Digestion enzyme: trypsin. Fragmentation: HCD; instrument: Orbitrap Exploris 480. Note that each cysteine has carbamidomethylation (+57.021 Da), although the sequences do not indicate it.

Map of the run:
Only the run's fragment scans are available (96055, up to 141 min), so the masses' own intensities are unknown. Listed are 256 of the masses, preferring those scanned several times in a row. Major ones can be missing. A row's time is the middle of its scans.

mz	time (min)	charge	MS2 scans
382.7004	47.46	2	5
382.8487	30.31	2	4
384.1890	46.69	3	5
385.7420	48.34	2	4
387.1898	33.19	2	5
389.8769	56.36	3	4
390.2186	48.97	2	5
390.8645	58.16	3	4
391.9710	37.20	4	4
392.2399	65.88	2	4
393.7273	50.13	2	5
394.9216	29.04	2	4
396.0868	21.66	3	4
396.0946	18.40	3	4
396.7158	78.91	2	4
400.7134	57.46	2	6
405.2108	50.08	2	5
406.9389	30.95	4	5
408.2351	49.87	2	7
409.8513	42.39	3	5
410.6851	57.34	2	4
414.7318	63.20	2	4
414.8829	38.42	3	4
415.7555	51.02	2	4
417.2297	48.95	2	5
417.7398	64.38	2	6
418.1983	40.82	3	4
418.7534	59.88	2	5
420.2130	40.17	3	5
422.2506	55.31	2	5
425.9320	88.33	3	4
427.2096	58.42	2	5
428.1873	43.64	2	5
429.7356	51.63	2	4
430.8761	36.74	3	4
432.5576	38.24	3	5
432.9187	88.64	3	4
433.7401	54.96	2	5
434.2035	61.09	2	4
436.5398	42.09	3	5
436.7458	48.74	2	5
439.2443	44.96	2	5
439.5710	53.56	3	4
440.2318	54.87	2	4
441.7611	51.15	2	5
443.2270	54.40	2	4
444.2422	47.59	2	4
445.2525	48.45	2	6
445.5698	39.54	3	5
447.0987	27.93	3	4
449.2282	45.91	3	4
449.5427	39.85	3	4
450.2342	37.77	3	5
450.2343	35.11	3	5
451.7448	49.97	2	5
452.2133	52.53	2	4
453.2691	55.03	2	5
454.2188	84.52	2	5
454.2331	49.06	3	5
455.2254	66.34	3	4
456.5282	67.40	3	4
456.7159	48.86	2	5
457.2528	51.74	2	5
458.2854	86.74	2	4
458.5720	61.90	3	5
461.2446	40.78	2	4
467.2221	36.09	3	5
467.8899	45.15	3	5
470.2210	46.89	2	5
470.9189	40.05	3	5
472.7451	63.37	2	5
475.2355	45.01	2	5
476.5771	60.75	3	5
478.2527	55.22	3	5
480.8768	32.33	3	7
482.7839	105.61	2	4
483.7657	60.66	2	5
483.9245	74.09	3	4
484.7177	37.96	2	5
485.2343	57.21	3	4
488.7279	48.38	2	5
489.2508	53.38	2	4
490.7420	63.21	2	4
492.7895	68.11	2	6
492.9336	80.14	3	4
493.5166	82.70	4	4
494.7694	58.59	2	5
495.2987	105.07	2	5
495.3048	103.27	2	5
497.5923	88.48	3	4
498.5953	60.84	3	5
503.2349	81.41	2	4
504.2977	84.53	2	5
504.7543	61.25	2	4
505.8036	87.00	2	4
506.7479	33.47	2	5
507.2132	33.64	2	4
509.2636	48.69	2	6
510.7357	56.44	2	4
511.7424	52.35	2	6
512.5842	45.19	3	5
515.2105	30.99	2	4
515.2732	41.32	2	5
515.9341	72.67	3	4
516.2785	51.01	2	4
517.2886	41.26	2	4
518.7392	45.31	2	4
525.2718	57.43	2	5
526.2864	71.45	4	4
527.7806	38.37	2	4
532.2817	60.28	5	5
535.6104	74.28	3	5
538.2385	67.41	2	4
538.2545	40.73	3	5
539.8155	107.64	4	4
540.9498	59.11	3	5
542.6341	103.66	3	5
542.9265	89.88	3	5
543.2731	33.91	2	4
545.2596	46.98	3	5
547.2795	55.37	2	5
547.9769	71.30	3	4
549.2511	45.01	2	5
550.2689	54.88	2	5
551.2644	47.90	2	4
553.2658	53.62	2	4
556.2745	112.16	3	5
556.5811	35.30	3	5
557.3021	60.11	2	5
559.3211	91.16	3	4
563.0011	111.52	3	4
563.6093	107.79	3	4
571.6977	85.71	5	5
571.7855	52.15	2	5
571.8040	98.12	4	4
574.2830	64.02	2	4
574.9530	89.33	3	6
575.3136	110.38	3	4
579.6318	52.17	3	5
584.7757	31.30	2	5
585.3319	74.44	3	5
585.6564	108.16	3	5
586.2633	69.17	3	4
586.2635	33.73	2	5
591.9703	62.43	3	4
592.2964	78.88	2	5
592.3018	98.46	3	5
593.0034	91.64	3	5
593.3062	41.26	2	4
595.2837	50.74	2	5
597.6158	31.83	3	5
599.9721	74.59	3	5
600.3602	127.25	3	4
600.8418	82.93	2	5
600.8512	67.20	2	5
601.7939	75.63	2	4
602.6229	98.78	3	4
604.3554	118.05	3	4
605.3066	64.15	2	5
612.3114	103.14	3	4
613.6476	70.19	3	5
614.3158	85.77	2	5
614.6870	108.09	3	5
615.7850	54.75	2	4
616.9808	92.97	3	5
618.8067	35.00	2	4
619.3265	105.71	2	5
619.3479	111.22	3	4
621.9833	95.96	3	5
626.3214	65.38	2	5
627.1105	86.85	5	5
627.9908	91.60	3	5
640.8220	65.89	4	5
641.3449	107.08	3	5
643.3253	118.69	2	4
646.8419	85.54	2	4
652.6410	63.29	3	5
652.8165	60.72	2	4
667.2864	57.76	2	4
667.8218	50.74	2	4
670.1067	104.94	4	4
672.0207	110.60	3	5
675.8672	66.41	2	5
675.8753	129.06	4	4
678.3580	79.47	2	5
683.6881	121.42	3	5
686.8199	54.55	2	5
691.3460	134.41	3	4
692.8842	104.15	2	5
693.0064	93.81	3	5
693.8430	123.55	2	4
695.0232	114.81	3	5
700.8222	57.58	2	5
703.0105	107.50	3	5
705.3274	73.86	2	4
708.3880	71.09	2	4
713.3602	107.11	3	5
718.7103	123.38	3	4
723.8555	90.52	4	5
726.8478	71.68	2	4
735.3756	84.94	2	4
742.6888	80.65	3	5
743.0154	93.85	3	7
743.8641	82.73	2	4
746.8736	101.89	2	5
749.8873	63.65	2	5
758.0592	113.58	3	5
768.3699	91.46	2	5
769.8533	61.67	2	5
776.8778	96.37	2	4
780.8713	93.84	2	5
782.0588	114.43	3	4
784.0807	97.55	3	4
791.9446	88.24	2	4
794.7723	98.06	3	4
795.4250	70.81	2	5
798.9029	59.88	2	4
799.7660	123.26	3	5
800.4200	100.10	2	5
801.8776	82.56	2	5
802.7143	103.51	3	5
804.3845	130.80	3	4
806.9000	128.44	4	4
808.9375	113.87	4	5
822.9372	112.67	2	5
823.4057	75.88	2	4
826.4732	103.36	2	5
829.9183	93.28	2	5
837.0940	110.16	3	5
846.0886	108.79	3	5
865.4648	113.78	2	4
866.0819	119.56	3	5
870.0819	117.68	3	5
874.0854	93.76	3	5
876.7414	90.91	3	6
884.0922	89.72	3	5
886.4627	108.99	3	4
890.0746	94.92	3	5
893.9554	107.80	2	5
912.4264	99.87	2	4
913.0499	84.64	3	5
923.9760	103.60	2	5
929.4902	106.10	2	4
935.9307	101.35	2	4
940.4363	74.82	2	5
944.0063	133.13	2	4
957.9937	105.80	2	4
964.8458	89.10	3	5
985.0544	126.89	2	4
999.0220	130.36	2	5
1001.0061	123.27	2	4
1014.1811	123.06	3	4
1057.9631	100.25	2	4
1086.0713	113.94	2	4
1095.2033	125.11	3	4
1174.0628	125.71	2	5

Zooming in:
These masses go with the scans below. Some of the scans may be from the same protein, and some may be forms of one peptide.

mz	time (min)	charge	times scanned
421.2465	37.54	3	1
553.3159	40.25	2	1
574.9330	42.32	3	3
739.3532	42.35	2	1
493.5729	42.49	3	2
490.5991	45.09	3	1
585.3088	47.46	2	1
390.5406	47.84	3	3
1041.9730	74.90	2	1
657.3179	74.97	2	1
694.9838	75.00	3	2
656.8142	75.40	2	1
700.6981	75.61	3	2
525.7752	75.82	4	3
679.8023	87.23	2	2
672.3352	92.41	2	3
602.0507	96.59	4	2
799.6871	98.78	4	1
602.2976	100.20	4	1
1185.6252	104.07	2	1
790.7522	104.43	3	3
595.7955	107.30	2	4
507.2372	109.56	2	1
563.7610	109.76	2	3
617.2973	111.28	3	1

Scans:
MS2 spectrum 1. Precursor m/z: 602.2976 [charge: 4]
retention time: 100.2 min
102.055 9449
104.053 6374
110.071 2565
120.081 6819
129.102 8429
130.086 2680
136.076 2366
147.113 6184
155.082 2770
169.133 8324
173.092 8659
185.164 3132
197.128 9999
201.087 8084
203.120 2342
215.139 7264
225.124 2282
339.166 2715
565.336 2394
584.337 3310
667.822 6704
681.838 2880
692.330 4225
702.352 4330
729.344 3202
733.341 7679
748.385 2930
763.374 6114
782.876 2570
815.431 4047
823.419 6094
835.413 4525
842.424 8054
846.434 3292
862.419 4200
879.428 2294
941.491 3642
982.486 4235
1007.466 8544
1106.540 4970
Proposed peptides: {"AELDKN[Deamidated]GLVMASGHFSPDFLEK": "85%", "none of these": "15%"}
Peak identities: 147.113 y1, 748.385 y6, 835.413 y7, 982.486 y8, 667.822 y12 2+, 733.341 y13 2+, 782.876 y14 2+, 201.087 b2, 729.344 b7, 842.424 b8, 941.491 b9, 129.102 y1-H2O, 130.086 y1-NH3, 173.092 a2, 102.055 Imm-E, 104.053 Imm-M, 110.071 Imm-H, 120.081 Imm-F

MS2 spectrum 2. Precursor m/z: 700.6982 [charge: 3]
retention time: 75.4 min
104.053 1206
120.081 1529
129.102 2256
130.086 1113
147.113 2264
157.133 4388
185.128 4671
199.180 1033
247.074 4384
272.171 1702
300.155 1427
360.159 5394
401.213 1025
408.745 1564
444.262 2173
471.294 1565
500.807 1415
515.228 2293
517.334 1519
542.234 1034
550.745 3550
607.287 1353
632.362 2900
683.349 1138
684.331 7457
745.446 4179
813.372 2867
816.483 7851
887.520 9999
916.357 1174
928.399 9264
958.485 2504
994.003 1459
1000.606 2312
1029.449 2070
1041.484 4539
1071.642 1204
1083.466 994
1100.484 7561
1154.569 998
Proposed peptides: {"LADENKNDEALAALDKLEK": "99%"}
Peak identities: 147.113 y1, 517.334 y4, 632.362 y5, 745.446 y6, 816.483 y7, 408.745 y7 2+, 887.520 y8, 444.262 y8 2+, 1000.606 y9, 500.807 y9 2+, 1071.642 y10, 958.485 y17 2+, 994.003 y18 2+, 185.128 b2, 300.155 b3, 1029.449 b9, 515.228 b9 2+, 1100.484 b10, 550.745 b10 2+, 607.287 b11 2+, 129.102 y1-H2O, 130.086 y1-NH3, 1083.466 b10-NH3, 542.234 b10-NH3 2+, 157.133 a2
Probable second peptide in the scan: MDIIDEPADEPR, 2+, precursor 700.82. Ions: 247.074 b2, 272.171 y2, 360.159 b3, 401.213 y3, 684.331 y6, 813.372 y7, 928.399 y8, 1041.484 y9, 1154.569 y10

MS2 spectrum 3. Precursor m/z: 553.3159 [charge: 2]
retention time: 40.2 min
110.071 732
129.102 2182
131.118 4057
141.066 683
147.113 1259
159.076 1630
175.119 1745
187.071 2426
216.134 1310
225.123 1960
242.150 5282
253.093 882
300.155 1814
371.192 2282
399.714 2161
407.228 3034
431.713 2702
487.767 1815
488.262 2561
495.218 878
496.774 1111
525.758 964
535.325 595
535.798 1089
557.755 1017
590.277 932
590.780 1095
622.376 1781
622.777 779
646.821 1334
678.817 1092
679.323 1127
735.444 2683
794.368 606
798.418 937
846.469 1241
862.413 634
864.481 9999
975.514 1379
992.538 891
Proposed peptides: {"LQEISKPYK": "99%"}
Peak identities: 147.113 y1, 407.228 y3, 535.325 y4, 735.444 y6, 864.481 y7, 992.538 y8, 496.774 y8 2+, 242.150 b2, 371.192 b3, 129.102 y1-H2O, 846.469 y7-H2O, 975.514 y8-NH3, 487.767 y8-H2O 2+, 488.262 y8-NH3 2+, 225.123 b2-NH3, 216.134 SK internal

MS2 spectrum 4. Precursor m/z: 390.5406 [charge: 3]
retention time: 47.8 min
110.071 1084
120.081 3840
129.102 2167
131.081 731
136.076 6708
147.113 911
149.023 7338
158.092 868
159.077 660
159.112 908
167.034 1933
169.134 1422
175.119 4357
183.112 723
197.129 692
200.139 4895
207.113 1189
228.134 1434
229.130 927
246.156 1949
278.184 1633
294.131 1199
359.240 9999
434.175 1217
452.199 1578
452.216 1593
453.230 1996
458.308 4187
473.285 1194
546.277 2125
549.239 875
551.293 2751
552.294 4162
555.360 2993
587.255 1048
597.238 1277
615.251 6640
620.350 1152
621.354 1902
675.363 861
Proposed peptides: {"EGHGAYPVLAR": "99%"}
Peak identities: 175.119 y1, 246.156 y2, 359.240 y3, 458.308 y4, 555.360 y5, 278.184 y5 2+, 615.251 b6, 158.092 y1-NH3, 229.130 y2-NH3, 434.175 b5-H2O, 597.238 b6-H2O, 159.077 a2, 587.255 a6, 169.134 PV-CO internal, 197.129 PV internal, 110.071 Imm-H, 136.076 Imm-Y

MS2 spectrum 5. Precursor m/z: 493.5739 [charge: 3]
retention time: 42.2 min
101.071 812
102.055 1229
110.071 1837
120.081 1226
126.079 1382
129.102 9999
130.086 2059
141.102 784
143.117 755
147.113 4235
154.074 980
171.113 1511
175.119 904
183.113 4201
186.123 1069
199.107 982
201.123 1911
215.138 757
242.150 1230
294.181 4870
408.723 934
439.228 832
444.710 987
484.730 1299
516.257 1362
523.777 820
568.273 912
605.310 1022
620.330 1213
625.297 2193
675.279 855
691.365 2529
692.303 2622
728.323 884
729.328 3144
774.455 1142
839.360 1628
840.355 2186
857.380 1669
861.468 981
Proposed peptides: {"EVNEELRSDQMK picked at isotope +1": "85%", "none of these": "15%"}
Peak identities: 147.113 y1, 439.228 y7 2+, 568.273 y9 2+, 625.297 y10 2+, 129.102 y1-H2O, 130.086 y1-NH3, 102.055 a1, 201.123 a2, 101.071 Imm-Q

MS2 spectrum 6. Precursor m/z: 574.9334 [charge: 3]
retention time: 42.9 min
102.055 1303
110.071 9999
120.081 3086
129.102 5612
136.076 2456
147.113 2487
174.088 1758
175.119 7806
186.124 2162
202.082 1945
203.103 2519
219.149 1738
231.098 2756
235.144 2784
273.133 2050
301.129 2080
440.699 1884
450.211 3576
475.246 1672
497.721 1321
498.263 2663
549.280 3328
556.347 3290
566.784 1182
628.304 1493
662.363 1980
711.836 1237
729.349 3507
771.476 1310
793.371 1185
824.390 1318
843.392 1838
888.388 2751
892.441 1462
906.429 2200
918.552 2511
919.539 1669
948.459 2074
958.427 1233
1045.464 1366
Proposed peptides: {"HYVVEHDNPNDIDR": "99%"}
Peak identities: 175.119 y1, 729.349 y6, 843.392 y7, 958.427 y8, 711.836 y12 2+, 793.371 y13 2+, 301.129 b2, 628.304 b5, 440.699 b7 2+, 497.721 b8 2+, 273.133 a2, 102.055 Imm-E, 110.071 Imm-H, 136.076 Imm-Y
Probable second peptide in the scan: NSDGNLVAM[Oxidation]GR, 2+, precursor 575.27. Ions: 202.082 b2, 450.211 y4, 549.280 y5, 662.363 y6, 948.459 y9

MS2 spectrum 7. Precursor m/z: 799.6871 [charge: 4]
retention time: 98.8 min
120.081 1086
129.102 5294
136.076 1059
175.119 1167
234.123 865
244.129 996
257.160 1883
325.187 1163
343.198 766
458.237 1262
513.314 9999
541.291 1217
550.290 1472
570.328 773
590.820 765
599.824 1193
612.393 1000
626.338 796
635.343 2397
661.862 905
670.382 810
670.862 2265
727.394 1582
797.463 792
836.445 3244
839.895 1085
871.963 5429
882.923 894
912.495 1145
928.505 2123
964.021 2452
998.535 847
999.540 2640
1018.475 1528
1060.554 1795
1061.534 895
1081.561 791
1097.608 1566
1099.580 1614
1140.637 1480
Proposed peptides: {"AATVQVQKGDTVAAIAAFNEIGKDNAVPAAVR": "99%"}
Peak identities: 175.119 y1, 513.314 y5, 257.160 y5 2+, 797.463 y8, 912.495 y9, 1097.608 y11, 836.445 y16 2+, 928.505 y18 2+, 964.021 y19 2+, 999.540 y20 2+, 244.129 b3, 343.198 b4, 570.328 b6, 998.535 b10, 1099.580 b11, 550.290 b11 2+, 599.824 b12 2+, 635.343 b13 2+, 670.862 b14 2+, 325.187 b4-H2O, 1081.561 b11-H2O, 541.291 b11-H2O 2+, 590.820 b12-H2O 2+, 626.338 b13-H2O 2+, 661.862 b14-H2O 2+, 120.081 Imm-F

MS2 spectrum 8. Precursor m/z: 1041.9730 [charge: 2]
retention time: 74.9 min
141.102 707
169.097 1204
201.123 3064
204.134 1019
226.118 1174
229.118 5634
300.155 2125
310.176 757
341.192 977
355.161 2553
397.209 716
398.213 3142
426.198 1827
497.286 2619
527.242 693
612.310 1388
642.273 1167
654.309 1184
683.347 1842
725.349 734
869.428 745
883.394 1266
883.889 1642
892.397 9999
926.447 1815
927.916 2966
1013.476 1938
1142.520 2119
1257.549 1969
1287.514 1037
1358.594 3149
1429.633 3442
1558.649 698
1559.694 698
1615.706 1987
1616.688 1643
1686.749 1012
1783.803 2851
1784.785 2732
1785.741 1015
Proposed peptides: {"DIAPAGEATDESGWADVGHGK": "99%"}
Peak identities: 204.134 y2, 341.192 y3, 398.213 y4, 497.286 y5, 612.310 y6, 683.347 y7, 869.428 y8, 926.447 y9, 1013.476 y10, 1142.520 y11, 1257.549 y12, 1358.594 y13, 1429.633 y14, 1615.706 y16, 1686.749 y17, 1783.803 y18, 892.397 y18 2+, 927.916 y19 2+, 229.118 b2, 300.155 b3, 397.209 b4, 654.309 b7, 725.349 b8, 883.394 y18-H2O 2+, 883.889 y18-NH3 2+, 201.123 a2, 141.102 AP-CO internal, 169.097 AP internal, 226.118 PAG internal, 355.161 PAGE internal, 426.198 PAGEA internal, 527.242 PAGEAT internal

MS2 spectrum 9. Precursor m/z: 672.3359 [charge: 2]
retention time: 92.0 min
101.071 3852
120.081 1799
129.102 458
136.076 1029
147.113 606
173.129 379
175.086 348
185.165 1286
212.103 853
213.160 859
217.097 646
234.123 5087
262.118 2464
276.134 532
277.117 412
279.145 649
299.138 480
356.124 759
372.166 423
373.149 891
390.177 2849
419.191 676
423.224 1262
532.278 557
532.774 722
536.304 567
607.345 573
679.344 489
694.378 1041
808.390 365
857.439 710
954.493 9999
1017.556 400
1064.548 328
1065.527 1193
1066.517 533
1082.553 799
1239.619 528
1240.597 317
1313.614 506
Proposed peptides: {"NFQPYSAIFEK": "99%"}
Peak identities: 147.113 y1, 423.224 y3, 536.304 y4, 607.345 y5, 694.378 y6, 857.439 y7, 954.493 y8, 1082.553 y9, 262.118 b2, 390.177 b3, 129.102 y1-H2O, 1064.548 y9-H2O, 1065.527 y9-NH3, 532.774 y9-H2O 2+, 372.166 b3-H2O, 373.149 b3-NH3, 234.123 a2, 276.134 FQ internal, 277.117 FE internal, 419.191 PYSA internal, 532.278 PYSAI internal, 679.344 PYSAIF internal, 101.071 Imm-Q, 120.081 Imm-F, 136.076 Imm-Y

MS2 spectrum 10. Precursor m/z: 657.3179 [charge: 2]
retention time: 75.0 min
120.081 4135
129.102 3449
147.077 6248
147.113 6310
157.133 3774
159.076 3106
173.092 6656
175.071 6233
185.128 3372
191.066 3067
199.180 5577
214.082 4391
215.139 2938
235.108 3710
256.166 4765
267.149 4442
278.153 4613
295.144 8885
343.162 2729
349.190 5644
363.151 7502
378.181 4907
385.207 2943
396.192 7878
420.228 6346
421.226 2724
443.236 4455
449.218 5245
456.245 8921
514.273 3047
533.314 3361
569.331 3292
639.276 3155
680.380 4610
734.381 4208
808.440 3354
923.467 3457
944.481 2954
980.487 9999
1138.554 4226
Proposed peptides: {"SSGTGDQFLAAMK picked at isotope +1": "99%"}
Peak identities: 147.113 y1, 278.153 y2, 349.190 y3, 420.228 y4, 533.314 y5, 680.380 y6, 808.440 y7, 923.467 y8, 980.487 y9, 1138.554 y11, 175.071 b2, 129.102 y1-H2O, 214.082 b3-H2O, 147.077 a2, 256.166 LAA internal, 120.081 Imm-F

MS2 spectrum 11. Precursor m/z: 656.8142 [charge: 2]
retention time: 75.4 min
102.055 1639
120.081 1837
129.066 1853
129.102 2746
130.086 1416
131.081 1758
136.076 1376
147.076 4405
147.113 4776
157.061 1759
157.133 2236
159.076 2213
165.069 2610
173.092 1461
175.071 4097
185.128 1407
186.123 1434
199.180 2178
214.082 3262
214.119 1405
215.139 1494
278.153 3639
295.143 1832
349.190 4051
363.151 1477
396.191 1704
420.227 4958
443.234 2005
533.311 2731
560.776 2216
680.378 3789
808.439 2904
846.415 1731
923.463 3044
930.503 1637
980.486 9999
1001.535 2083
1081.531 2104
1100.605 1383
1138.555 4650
Proposed peptides: {"SSGTGDQFLAAMK": "99%"}
Peak identities: 147.113 y1, 278.153 y2, 349.190 y3, 420.227 y4, 533.311 y5, 680.378 y6, 808.439 y7, 923.463 y8, 980.486 y9, 1081.531 y10, 1138.555 y11, 175.071 b2, 129.102 y1-H2O, 130.086 y1-NH3, 560.776 y11-H2O 2+, 157.061 b2-H2O, 214.082 b3-H2O, 147.076 a2, 131.081 GT-CO internal, 157.133 LA-CO internal, 159.076 GT internal, 185.128 LA internal, 120.081 Imm-F

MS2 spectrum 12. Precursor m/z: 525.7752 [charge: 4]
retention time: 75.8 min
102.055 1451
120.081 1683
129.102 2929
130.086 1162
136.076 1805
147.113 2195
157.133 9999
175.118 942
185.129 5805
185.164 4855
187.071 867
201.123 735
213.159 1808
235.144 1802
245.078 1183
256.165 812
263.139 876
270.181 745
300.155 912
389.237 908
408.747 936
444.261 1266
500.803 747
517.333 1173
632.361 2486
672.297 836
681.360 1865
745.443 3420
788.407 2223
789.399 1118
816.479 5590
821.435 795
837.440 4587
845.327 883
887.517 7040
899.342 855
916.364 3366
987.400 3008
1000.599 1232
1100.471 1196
The same neutral mass as scan 2, at another charge and at about the same time. The peaks in common include that scan's y5, y6, y7, y7 2+, y8, y8 2+, y9 and y9 2+.
Proposed peptides: {"LADENKNDEALAALDKLEK": "99%"}
Peak identities: 147.113 y1, 389.237 y3, 517.333 y4, 632.361 y5, 745.443 y6, 816.479 y7, 408.747 y7 2+, 887.517 y8, 444.261 y8 2+, 1000.599 y9, 500.803 y9 2+, 185.129 b2, 300.155 b3, 1100.471 b10, 129.102 y1-H2O, 130.086 y1-NH3, 157.133 a2, 187.071 AD internal, 245.078 DE internal, 256.165 ALA internal, 102.055 Imm-E

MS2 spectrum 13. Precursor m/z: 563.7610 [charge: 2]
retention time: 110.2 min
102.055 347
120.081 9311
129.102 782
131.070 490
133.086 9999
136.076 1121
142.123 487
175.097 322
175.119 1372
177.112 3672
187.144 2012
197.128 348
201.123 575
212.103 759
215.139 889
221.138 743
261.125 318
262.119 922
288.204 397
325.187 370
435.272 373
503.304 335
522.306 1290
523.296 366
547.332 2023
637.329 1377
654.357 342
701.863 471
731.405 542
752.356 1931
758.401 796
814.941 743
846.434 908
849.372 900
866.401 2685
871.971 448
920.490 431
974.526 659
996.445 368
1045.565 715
Proposed peptides: {"[Acetyl]-AFNDDSFIR": "99%"}
Peak identities: 175.119 y1, 288.204 y2, 435.272 y3, 522.306 y4, 637.329 y5, 752.356 y6, 866.401 y7, 261.125 b2, 849.372 y7-NH3, 996.445 y8-NH3, 120.081 Imm-F
Probable second peptide in the scan: LTISPNLLDELAKDEGKLER, 4+, precursor 564.31. Ions: 215.139 b2, 731.405 y6, 846.434 y7, 974.526 y8, 1045.565 y9

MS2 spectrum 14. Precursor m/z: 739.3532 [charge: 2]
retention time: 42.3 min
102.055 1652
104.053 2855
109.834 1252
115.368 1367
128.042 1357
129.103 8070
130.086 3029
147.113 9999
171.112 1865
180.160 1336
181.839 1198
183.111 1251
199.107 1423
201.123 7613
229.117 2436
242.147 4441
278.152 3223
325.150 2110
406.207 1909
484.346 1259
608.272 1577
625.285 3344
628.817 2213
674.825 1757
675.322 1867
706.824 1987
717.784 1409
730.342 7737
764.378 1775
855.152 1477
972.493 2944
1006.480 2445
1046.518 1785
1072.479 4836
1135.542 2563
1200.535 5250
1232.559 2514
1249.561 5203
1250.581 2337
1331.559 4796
Proposed peptides: {"EVNEELRSDQMK": "99%"}
Peak identities: 147.113 y1, 278.152 y2, 406.207 y3, 608.272 y5, 764.378 y6, 1006.480 y8, 1135.542 y9, 1249.561 y10, 625.285 y10 2+, 674.825 y11 2+, 229.117 b2, 1072.479 b9, 1200.535 b10, 1331.559 b11, 129.103 y1-H2O, 130.086 y1-NH3, 1232.559 y10-NH3, 325.150 b3-H2O, 102.055 a1, 201.123 a2, 730.342 parent-H2O 2+, 104.053 Imm-M, 675.322 y11 2+ isotope

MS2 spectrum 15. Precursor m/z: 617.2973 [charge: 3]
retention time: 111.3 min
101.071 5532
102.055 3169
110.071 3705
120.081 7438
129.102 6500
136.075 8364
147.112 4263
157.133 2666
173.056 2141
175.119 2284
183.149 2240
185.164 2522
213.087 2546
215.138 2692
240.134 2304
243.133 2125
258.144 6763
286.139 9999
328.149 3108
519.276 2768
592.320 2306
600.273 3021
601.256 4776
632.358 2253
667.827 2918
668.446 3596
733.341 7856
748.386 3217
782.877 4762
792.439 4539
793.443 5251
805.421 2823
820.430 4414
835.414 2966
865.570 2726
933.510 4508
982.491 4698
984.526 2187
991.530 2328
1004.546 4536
Compared with scan 1, this peptide measures about 556.29 Da lighter. The peaks in common include that scan's y1, y6, y7, y8, y12 2+, y13 2+ and y14 2+. Shifted by that mass: that scan's b7 to 173.056 (b2 here), b8 to 286.139 (b3 here).
Proposed peptides: {"N[Deamidated]GLVMASGHFSPDFLEK": "98%"}
Peak identities: 147.112 y1, 748.386 y6, 835.414 y7, 982.491 y8, 667.827 y12 2+, 733.341 y13 2+, 782.877 y14 2+, 173.056 b2, 286.139 b3, 600.273 b12 2+, 129.102 y1-H2O, 519.276 y4-NH3, 258.144 a3, 213.087 PD internal, 215.138 LE-CO internal, 243.133 LE internal, 102.055 Imm-E, 110.071 Imm-H, 120.081 Imm-F

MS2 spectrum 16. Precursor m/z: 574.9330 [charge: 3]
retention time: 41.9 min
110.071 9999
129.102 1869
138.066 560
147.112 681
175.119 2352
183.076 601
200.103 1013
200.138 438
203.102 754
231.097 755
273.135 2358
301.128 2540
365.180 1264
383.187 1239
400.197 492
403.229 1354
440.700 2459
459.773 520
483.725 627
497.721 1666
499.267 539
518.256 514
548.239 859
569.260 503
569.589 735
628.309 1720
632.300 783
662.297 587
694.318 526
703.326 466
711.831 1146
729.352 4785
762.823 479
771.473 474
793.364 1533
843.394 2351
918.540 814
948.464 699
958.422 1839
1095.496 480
Same precursor as scan 6. Recurring here: scan 6's b7 2+, b8 2+, y1, y6, y7, y8, y12 2+ and y13 2+.
Proposed peptides: {"HYVVEHDNPNDIDR": "99%"}
Peak identities: 175.119 y1, 403.229 y3, 518.256 y4, 632.300 y5, 729.352 y6, 365.180 y6 2+, 843.394 y7, 958.422 y8, 548.239 y9 2+, 662.297 y11 2+, 711.831 y12 2+, 793.364 y13 2+, 301.128 b2, 400.197 b3, 499.267 b4, 628.309 b5, 383.187 b6 2+, 440.700 b7 2+, 497.721 b8 2+, 703.326 y12-NH3 2+, 273.135 a2, 569.260 parent-NH3 3+, 110.071 Imm-H, 569.589 parent-NH3 3+ isotope

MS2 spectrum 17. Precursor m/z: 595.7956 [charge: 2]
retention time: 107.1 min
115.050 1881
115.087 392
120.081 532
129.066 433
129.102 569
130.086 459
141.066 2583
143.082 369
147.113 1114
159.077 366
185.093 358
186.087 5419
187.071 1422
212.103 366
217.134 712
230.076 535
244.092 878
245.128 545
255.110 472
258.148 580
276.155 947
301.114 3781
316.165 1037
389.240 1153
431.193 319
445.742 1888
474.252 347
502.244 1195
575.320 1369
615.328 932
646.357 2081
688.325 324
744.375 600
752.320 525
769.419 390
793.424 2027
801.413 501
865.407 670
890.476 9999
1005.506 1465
Proposed peptides: {"GGADPFAWIEK": "99%"}
Peak identities: 147.113 y1, 276.155 y2, 389.240 y3, 575.320 y4, 646.357 y5, 793.424 y6, 890.476 y7, 445.742 y7 2+, 1005.506 y8, 115.050 b2, 186.087 b3, 301.114 b4, 129.102 y1-H2O, 130.086 y1-NH3, 258.148 y2-H2O, 129.066 GA internal, 159.077 AD-CO internal, 187.071 AD internal, 217.134 PF-CO internal, 244.092 GAD internal, 245.128 PF internal, 316.165 PFA internal, 431.193 ADPF internal, 502.244 PFAW internal, 615.328 PFAWI internal, 744.375 PFAWIE internal, 120.081 Imm-F

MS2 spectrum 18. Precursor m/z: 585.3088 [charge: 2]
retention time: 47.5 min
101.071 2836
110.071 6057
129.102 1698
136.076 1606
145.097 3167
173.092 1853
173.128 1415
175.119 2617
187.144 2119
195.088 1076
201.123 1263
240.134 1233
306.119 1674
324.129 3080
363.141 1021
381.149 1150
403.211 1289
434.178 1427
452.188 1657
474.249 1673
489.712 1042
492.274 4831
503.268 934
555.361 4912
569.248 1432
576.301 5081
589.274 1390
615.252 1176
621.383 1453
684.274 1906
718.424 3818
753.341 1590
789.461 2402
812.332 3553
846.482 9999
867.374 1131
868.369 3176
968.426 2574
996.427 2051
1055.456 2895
The same neutral mass as scan 4, in a different charge state and at about the same time. The peaks in common include scan 4's b6, y1 and y5.
Proposed peptides: {"EGHGAYPVLAR": "99%"}
Peak identities: 175.119 y1, 555.361 y5, 718.424 y6, 789.461 y7, 846.482 y8, 492.274 y9 2+, 324.129 b3, 381.149 b4, 452.188 b5, 615.252 b6, 306.119 b3-H2O, 363.141 b4-H2O, 434.178 b5-H2O, 576.301 parent-H2O 2+, 195.088 GH internal, 110.071 Imm-H, 136.076 Imm-Y
Probable second peptide in the scan: ISGVQDCYAR, 2+, precursor 584.78. Ions: 201.123 b2, 569.248 y4, 684.274 y5, 812.332 y6, 968.426 y8, 1055.456 y9

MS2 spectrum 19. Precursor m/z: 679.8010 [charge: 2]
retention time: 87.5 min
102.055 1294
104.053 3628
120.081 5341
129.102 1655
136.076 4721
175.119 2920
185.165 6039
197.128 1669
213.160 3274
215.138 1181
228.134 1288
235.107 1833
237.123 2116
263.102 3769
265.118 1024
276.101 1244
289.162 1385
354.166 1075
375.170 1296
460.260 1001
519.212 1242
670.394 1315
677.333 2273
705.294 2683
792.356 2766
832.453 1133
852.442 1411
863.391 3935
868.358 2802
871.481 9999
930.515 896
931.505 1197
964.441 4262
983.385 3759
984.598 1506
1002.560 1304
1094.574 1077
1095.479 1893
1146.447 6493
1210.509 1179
Proposed peptides: {"VLYDYWDDNR": "99%"}
Peak identities: 175.119 y1, 289.162 y2, 519.212 y4, 705.294 y5, 868.358 y6, 983.385 y7, 1146.447 y8, 213.160 b2, 185.165 a2, 136.076 Imm-Y

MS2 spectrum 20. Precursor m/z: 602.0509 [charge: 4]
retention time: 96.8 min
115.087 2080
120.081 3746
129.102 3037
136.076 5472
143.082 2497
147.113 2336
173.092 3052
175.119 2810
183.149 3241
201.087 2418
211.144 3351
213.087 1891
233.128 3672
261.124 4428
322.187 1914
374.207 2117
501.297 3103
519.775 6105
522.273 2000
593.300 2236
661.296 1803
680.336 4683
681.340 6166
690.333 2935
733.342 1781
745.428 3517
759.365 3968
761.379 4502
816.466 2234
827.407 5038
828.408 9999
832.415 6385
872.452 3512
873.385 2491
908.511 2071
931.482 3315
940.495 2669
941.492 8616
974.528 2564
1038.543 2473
Against scan 1, the neutral mass is about 0.99 Da lighter. The peaks in common include scan 1's b2, y1 and y13 2+. Shifted by that mass: that scan's b9 to 940.495.
Proposed peptides: {"AELDKNGLVMASGHFSPDFLEK": "60%", "none of these": "40%"}
Peak identities: 147.113 y1, 733.342 y13 2+, 201.087 b2, 940.495 b9, 129.102 y1-H2O, 173.092 a2, 120.081 Imm-F
Probable second peptide in the scan: YPLFSAAEFR, 2+, precursor 600.81. Ions: 175.119 y1, 261.124 b2, 322.187 y2, 374.207 b3, 593.300 y5, 680.336 y6, 827.407 y7

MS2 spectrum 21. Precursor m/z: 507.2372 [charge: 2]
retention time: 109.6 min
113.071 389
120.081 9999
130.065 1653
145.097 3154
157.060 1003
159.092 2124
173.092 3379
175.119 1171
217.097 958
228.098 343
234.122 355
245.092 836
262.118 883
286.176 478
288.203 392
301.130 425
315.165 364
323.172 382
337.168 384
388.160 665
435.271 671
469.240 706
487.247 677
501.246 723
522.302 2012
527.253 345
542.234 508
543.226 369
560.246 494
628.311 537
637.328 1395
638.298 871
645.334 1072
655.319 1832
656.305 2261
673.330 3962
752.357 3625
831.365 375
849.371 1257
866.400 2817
Against scan 13, the neutral mass is about 113.05 Da lighter. Shared peaks include scan 13's y1, y2, y3, y4, y5, y6 and y7.
Proposed peptides: {"FNDDSFIR": "99%"}
Peak identities: 175.119 y1, 288.203 y2, 435.271 y3, 522.302 y4, 637.328 y5, 752.357 y6, 866.400 y7, 262.118 b2, 849.371 y7-NH3, 245.092 b2-NH3, 234.122 a2, 120.081 Imm-F

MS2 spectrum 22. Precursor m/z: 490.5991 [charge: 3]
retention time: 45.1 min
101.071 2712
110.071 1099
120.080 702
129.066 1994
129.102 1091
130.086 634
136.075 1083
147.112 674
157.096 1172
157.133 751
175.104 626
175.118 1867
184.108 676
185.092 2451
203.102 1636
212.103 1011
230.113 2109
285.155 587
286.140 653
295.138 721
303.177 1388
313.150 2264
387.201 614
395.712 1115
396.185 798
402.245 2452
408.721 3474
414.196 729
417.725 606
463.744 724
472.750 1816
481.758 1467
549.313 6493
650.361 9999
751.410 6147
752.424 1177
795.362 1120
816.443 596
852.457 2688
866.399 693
Proposed peptides: {"AGAAAIAAGGPGSSGRAK": "70%", "none of these": "30%"}
Peak identities: 147.112 y1, 303.177 y6 2+, 816.443 y9, 408.721 y9 2+, 472.750 y11 2+, 129.066 b2, 129.102 y1-H2O, 130.086 y1-NH3, 463.744 y11-H2O 2+, 101.071 a2

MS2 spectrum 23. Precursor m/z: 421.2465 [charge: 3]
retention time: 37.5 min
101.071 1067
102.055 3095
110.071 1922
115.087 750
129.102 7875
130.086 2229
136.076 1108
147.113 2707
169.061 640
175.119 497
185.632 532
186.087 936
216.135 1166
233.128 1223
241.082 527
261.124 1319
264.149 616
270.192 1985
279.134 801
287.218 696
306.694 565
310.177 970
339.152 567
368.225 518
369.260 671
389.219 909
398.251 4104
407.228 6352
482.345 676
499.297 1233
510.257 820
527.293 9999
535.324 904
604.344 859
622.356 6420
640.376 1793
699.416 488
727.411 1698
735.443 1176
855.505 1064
Compared with scan 3, the neutral mass is about 156.10 Da heavier. Shared peaks include scan 3's y1, y3, y4 and y6. Shifted by that mass: that scan's b2 to 398.251 (b3 here), b3 to 527.293 (b4 here).
Proposed peptides: {"RLQEISKPYK": "99%"}
Peak identities: 147.113 y1, 310.177 y2, 407.228 y3, 535.324 y4, 622.356 y5, 735.443 y6, 368.225 y6 2+, 270.192 b2, 398.251 b3, 527.293 b4, 264.149 b4 2+, 640.376 b5, 727.411 b6, 855.505 b7, 129.102 y1-H2O, 130.086 y1-NH3, 389.219 y3-H2O, 604.344 y5-H2O, 499.297 a4, 699.416 a6, 216.135 SK internal, 233.128 PY-CO internal, 261.124 PY internal, 101.071 Imm-Q, 102.055 Imm-E, 136.076 Imm-Y

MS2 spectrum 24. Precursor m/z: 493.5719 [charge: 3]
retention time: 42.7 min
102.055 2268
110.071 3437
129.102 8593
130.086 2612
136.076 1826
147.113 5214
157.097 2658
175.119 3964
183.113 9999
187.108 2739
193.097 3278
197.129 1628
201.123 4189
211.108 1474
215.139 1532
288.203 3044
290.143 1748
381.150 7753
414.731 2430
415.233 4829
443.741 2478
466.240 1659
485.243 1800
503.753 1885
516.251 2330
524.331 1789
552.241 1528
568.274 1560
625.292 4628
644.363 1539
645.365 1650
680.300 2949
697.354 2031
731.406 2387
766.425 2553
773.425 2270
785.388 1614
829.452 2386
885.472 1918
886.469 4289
Proposed peptides: {"EVNEELRSDQMK picked at isotope +1": "90%"}
Peak identities: 147.113 y1, 503.753 y8 2+, 568.274 y9 2+, 625.292 y10 2+, 129.102 y1-H2O, 130.086 y1-NH3, 211.108 b2-H2O, 102.055 a1, 201.123 a2

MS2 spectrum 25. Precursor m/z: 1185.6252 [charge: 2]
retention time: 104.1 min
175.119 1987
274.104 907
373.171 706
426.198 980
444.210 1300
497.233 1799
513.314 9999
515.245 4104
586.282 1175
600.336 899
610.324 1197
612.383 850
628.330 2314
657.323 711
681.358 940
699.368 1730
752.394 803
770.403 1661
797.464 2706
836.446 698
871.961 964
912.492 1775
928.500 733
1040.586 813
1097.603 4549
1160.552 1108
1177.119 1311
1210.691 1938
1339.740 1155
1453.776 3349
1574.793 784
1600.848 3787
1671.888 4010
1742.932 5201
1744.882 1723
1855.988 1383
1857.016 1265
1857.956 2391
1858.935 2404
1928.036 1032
Compared with scan 7, this peptide measures about 825.48 Da lighter. Shared peaks include scan 7's y1, y5, y8, y9, y11, y16 2+ and y18 2+. Shifted by that mass: that scan's b11 to 274.104 (b3 here).
Proposed peptides: {"GDTVAAIAAFNEIGKDNAVPAAVR": "99%"}
Peak identities: 175.119 y1, 513.314 y5, 612.383 y6, 797.464 y8, 912.492 y9, 1040.586 y10, 1097.603 y11, 1210.691 y12, 1339.740 y13, 1453.776 y14, 1600.848 y15, 1671.888 y16, 836.446 y16 2+, 1742.932 y17, 871.961 y17 2+, 1855.988 y18, 928.500 y18 2+, 274.104 b3, 373.171 b4, 444.210 b5, 515.245 b6, 628.330 b7, 699.368 b8, 770.403 b9, 1160.552 b12, 1857.956 b19, 426.198 b5-H2O, 497.233 b6-H2O, 610.324 b7-H2O, 681.358 b8-H2O, 752.394 b9-H2O, 600.336 a7, 1177.119 parent-NH3 2+

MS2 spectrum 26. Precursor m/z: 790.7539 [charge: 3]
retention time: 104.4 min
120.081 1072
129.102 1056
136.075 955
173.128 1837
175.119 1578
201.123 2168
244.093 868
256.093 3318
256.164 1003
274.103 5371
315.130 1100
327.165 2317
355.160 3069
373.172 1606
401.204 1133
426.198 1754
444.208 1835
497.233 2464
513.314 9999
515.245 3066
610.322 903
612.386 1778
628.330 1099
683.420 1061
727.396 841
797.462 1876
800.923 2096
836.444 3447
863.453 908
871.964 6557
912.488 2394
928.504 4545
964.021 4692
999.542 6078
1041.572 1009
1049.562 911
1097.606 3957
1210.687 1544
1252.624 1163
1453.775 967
The same neutral mass as scan 25, at another charge and at about the same time. Recurring here: scan 25's y8, y9, y11, y12, y14, y16 2+, y17 2+ and y18 2+.
Proposed peptides: {"GDTVAAIAAFNEIGKDNAVPAAVR": "99%"}
Peak identities: 175.119 y1, 513.314 y5, 612.386 y6, 683.420 y7, 797.462 y8, 912.488 y9, 1097.606 y11, 1210.687 y12, 1453.775 y14, 727.396 y14 2+, 800.923 y15 2+, 836.444 y16 2+, 871.964 y17 2+, 928.504 y18 2+, 964.021 y19 2+, 999.542 y20 2+, 274.103 b3, 373.172 b4, 444.208 b5, 515.245 b6, 628.330 b7, 863.453 y17-NH3 2+, 256.093 b3-H2O, 355.160 b4-H2O, 426.198 b5-H2O, 497.233 b6-H2O, 610.322 b7-H2O, 173.128 TV-CO internal, 201.123 TV internal, 244.093 NE internal, 256.164 AAI internal, 120.081 Imm-F

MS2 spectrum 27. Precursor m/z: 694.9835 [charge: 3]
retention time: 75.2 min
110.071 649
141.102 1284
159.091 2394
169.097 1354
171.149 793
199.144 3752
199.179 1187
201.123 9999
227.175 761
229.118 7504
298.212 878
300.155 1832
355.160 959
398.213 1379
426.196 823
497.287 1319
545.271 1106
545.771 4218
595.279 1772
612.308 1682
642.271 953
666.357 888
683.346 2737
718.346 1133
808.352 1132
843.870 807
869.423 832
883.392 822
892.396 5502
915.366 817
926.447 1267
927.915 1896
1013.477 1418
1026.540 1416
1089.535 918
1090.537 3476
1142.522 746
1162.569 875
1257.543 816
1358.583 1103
The same neutral mass as scan 8, at another charge and at about the same time. Shared peaks include scan 8's y8, y9, y10, y11, y12, y13, y18 2+ and y19 2+.
Proposed peptides: {"DIAPAGEATDESGWADVGHGK": "99%"}
Peak identities: 398.213 y4, 497.287 y5, 612.308 y6, 683.346 y7, 869.423 y8, 926.447 y9, 1013.477 y10, 1142.522 y11, 1257.543 y12, 1358.583 y13, 808.352 y16 2+, 843.870 y17 2+, 892.396 y18 2+, 927.915 y19 2+, 229.118 b2, 300.155 b3, 595.279 y6-NH3, 883.392 y18-H2O 2+, 201.123 a2, 141.102 AP-CO internal, 169.097 AP internal, 355.160 PAGE internal, 426.196 PAGEA internal, 110.071 Imm-H, 159.091 Imm-W

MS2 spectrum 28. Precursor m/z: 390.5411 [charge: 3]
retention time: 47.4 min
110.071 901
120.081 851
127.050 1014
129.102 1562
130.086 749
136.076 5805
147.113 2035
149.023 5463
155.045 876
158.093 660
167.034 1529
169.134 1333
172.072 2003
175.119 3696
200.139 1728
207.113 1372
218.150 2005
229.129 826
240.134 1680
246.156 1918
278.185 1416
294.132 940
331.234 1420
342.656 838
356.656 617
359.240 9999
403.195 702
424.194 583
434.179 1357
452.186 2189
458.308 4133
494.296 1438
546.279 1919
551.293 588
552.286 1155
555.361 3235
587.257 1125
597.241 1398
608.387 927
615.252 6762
The same precursor as scan 4 and at about the same time. Recurring here: scan 4's b6, y1, y2, y3, y4, y5 and y5 2+.
Proposed peptides: {"EGHGAYPVLAR": "99%"}
Peak identities: 175.119 y1, 246.156 y2, 359.240 y3, 458.308 y4, 555.361 y5, 278.185 y5 2+, 452.186 b5, 615.252 b6, 356.656 b7 2+, 158.093 y1-NH3, 229.129 y2-NH3, 434.179 b5-H2O, 597.241 b6-H2O, 424.194 a5, 587.257 a6, 110.071 Imm-H, 136.076 Imm-Y

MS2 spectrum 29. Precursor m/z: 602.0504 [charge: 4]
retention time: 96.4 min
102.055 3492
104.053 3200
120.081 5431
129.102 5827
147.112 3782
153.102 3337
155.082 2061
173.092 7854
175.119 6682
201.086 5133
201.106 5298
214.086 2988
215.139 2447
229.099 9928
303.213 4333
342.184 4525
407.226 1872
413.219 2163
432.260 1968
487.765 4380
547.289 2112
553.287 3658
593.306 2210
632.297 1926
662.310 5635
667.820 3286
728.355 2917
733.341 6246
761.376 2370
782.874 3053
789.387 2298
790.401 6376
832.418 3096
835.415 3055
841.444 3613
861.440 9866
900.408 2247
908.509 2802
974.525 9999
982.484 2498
Relative to scan 1, this peptide measures about 0.99 Da lighter. Recurring here: scan 1's b2, y1, y7, y8, y12 2+, y13 2+ and y14 2+. Shifted by that mass: scan 1's b7 to 728.355, b8 to 841.444.
Proposed peptides: {"AELDKNGLVMASGHFSPDFLEK": "90%"}
Peak identities: 147.112 y1, 835.415 y7, 982.484 y8, 632.297 y11 2+, 667.820 y12 2+, 733.341 y13 2+, 782.874 y14 2+, 201.086 b2, 728.355 b7, 841.444 b8, 129.102 y1-H2O, 173.092 a2, 102.055 Imm-E, 104.053 Imm-M, 120.081 Imm-F

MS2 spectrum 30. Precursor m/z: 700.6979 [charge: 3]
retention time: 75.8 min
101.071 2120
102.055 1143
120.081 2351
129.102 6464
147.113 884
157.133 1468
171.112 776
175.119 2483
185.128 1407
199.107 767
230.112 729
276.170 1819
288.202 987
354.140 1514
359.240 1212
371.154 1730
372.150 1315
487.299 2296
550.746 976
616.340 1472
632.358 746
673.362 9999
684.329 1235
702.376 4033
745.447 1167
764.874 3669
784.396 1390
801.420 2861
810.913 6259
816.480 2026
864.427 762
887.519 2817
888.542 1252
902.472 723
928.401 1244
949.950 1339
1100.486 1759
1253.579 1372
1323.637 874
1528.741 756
Same neutral mass as scan 12, at another charge and at about the same time. Recurring here: that scan's b2, b10, y1, y5, y6, y7 and y8.
Proposed peptides: {"LADENKNDEALAALDKLEK": "90%"}
Peak identities: 147.113 y1, 632.358 y5, 745.447 y6, 816.480 y7, 887.519 y8, 185.128 b2, 1100.486 b10, 550.746 b10 2+, 129.102 y1-H2O, 157.133 a2, 102.055 Imm-E
Probable second peptide in the scan: FKAETGIAYRDFEPTGDTQGEQAIR, 4+, precursor 700.84. Ions: 175.119 y1, 276.170 b2, 288.202 y2, 359.240 y3, 487.299 y4, 616.340 y5, 673.362 y6, 801.420 y7, 902.472 y8, 1528.741 b13

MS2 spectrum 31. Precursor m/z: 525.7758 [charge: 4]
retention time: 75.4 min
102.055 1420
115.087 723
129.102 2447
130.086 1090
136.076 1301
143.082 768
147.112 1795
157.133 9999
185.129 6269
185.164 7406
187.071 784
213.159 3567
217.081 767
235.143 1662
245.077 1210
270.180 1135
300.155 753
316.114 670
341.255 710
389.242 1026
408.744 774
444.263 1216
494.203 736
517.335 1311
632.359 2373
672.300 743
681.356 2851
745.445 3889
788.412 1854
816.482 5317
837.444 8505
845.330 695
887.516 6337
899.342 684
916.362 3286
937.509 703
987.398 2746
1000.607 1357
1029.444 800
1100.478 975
Same neutral mass as scan 2, in a different charge state and at about the same time. Shared peaks include scan 2's y4, y5, y6, y7, y7 2+, y8, y8 2+ and y9.
Proposed peptides: {"LADENKNDEALAALDKLEK": "99%"}
Peak identities: 147.112 y1, 389.242 y3, 517.335 y4, 632.359 y5, 745.445 y6, 816.482 y7, 408.744 y7 2+, 887.516 y8, 444.263 y8 2+, 1000.607 y9, 185.129 b2, 300.155 b3, 1029.444 b9, 1100.478 b10, 129.102 y1-H2O, 130.086 y1-NH3, 157.133 a2, 115.087 AA-CO internal, 143.082 AA internal, 187.071 AD internal, 217.081 DE-CO internal, 245.077 DE internal, 316.114 ADE internal, 102.055 Imm-E

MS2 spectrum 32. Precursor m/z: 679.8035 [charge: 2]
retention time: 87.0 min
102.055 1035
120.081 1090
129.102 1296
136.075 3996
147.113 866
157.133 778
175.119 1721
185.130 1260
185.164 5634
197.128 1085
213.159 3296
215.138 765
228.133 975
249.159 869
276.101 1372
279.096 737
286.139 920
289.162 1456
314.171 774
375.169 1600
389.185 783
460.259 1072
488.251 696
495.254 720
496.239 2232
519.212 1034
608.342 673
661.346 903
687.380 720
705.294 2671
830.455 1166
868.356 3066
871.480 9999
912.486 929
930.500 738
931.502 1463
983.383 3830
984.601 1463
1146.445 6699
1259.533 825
The same precursor as scan 19 and at about the same time. The peaks in common include that scan's b2, y1, y2, y4, y5, y6, y7 and y8.
Proposed peptides: {"VLYDYWDDNR": "99%"}
Peak identities: 175.119 y1, 289.162 y2, 519.212 y4, 705.294 y5, 868.356 y6, 983.383 y7, 1146.445 y8, 1259.533 y9, 213.159 b2, 185.164 a2, 279.096 YD internal, 136.075 Imm-Y

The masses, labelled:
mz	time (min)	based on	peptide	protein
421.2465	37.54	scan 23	RLQEISKPYK	Xylose isomerase-like TIM barrel domain-containing protein (Q1MFJ3)
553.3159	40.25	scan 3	LQEISKPYK	Xylose isomerase-like TIM barrel domain-containing protein (Q1MFJ3)
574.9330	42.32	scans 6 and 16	HYVVEHDNPNDIDR	Xylose isomerase-like TIM barrel domain-containing protein (Q1MFJ3)
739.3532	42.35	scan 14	EVNEELRSDQMK	Ancillary SecYEG translocon subunit (Q1MDD5)
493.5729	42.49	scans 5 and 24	EVNEELRSDQMK picked at isotope +1	Ancillary SecYEG translocon subunit (Q1MDD5)
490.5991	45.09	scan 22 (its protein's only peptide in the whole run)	AGAAAIAAGGPGSSGRAK (uncertain)	Response regulatory domain-containing protein (A0A2K3E1G1), if the peptide is right (rests on one peptide)
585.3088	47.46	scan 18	EGHGAYPVLAR	Ancillary SecYEG translocon subunit (Q1MDD5)
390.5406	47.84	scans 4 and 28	EGHGAYPVLAR	Ancillary SecYEG translocon subunit (Q1MDD5)
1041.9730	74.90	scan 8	DIAPAGEATDESGWADVGHGK	Xylose isomerase-like TIM barrel domain-containing protein (Q1MFJ3)
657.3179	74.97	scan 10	SSGTGDQFLAAMK picked at isotope +1	Ancillary SecYEG translocon subunit (Q1MDD5)
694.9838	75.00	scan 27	DIAPAGEATDESGWADVGHGK	Xylose isomerase-like TIM barrel domain-containing protein (Q1MFJ3)
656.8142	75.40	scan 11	SSGTGDQFLAAMK	Ancillary SecYEG translocon subunit (Q1MDD5)
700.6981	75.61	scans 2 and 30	LADENKNDEALAALDKLEK	Ancillary SecYEG translocon subunit (Q1MDD5)
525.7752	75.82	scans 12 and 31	LADENKNDEALAALDKLEK	Ancillary SecYEG translocon subunit (Q1MDD5)
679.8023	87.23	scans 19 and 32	VLYDYWDDNR	Ancillary SecYEG translocon subunit (Q1MDD5)
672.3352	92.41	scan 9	NFQPYSAIFEK	Xylose isomerase-like TIM barrel domain-containing protein (Q1MFJ3)
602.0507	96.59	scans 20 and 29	AELDKNGLVMASGHFSPDFLEK	Xylose isomerase-like TIM barrel domain-containing protein (Q1MFJ3)
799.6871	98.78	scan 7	AATVQVQKGDTVAAIAAFNEIGKDNAVPAAVR	Ancillary SecYEG translocon subunit (Q1MDD5)
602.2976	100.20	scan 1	AELDKN[Deamidated]GLVMASGHFSPDFLEK	Xylose isomerase-like TIM barrel domain-containing protein (Q1MFJ3)
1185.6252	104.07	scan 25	GDTVAAIAAFNEIGKDNAVPAAVR	Ancillary SecYEG translocon subunit (Q1MDD5)
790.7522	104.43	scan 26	GDTVAAIAAFNEIGKDNAVPAAVR	Ancillary SecYEG translocon subunit (Q1MDD5)
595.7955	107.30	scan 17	GGADPFAWIEK	Xylose isomerase-like TIM barrel domain-containing protein (Q1MFJ3)
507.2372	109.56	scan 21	FNDDSFIR	Ancillary SecYEG translocon subunit (Q1MDD5)
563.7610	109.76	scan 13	[Acetyl]-AFNDDSFIR	Ancillary SecYEG translocon subunit (Q1MDD5)
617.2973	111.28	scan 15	N[Deamidated]GLVMASGHFSPDFLEK	Xylose isomerase-like TIM barrel domain-containing protein (Q1MFJ3)

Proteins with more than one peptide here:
- Scans 1, 3, 6, 8, 9, 15, 16, 17, 23, 27 and 29: 8 peptides of Xylose isomerase-like TIM barrel domain-containing protein (RL2791, Q1MFJ3, Rhizobium johnstonii). These scans cover residues 13-23, 52-73, 113-122, 169-179, 191-211 and 228-241 of its 253 residues. Scan 20 may belong here too.
- Scans 2, 4, 5, 7, 10, 11, 12, 13, 14, 18, 19, 21, 24, 25, 26, 28, 30, 31 and 32: 9 peptides of Ancillary SecYEG translocon subunit (RL3554, Q1MDD5, Rhizobium johnstonii). These scans cover residues 2-22, 47-99 and 102-133 of its 227 residues.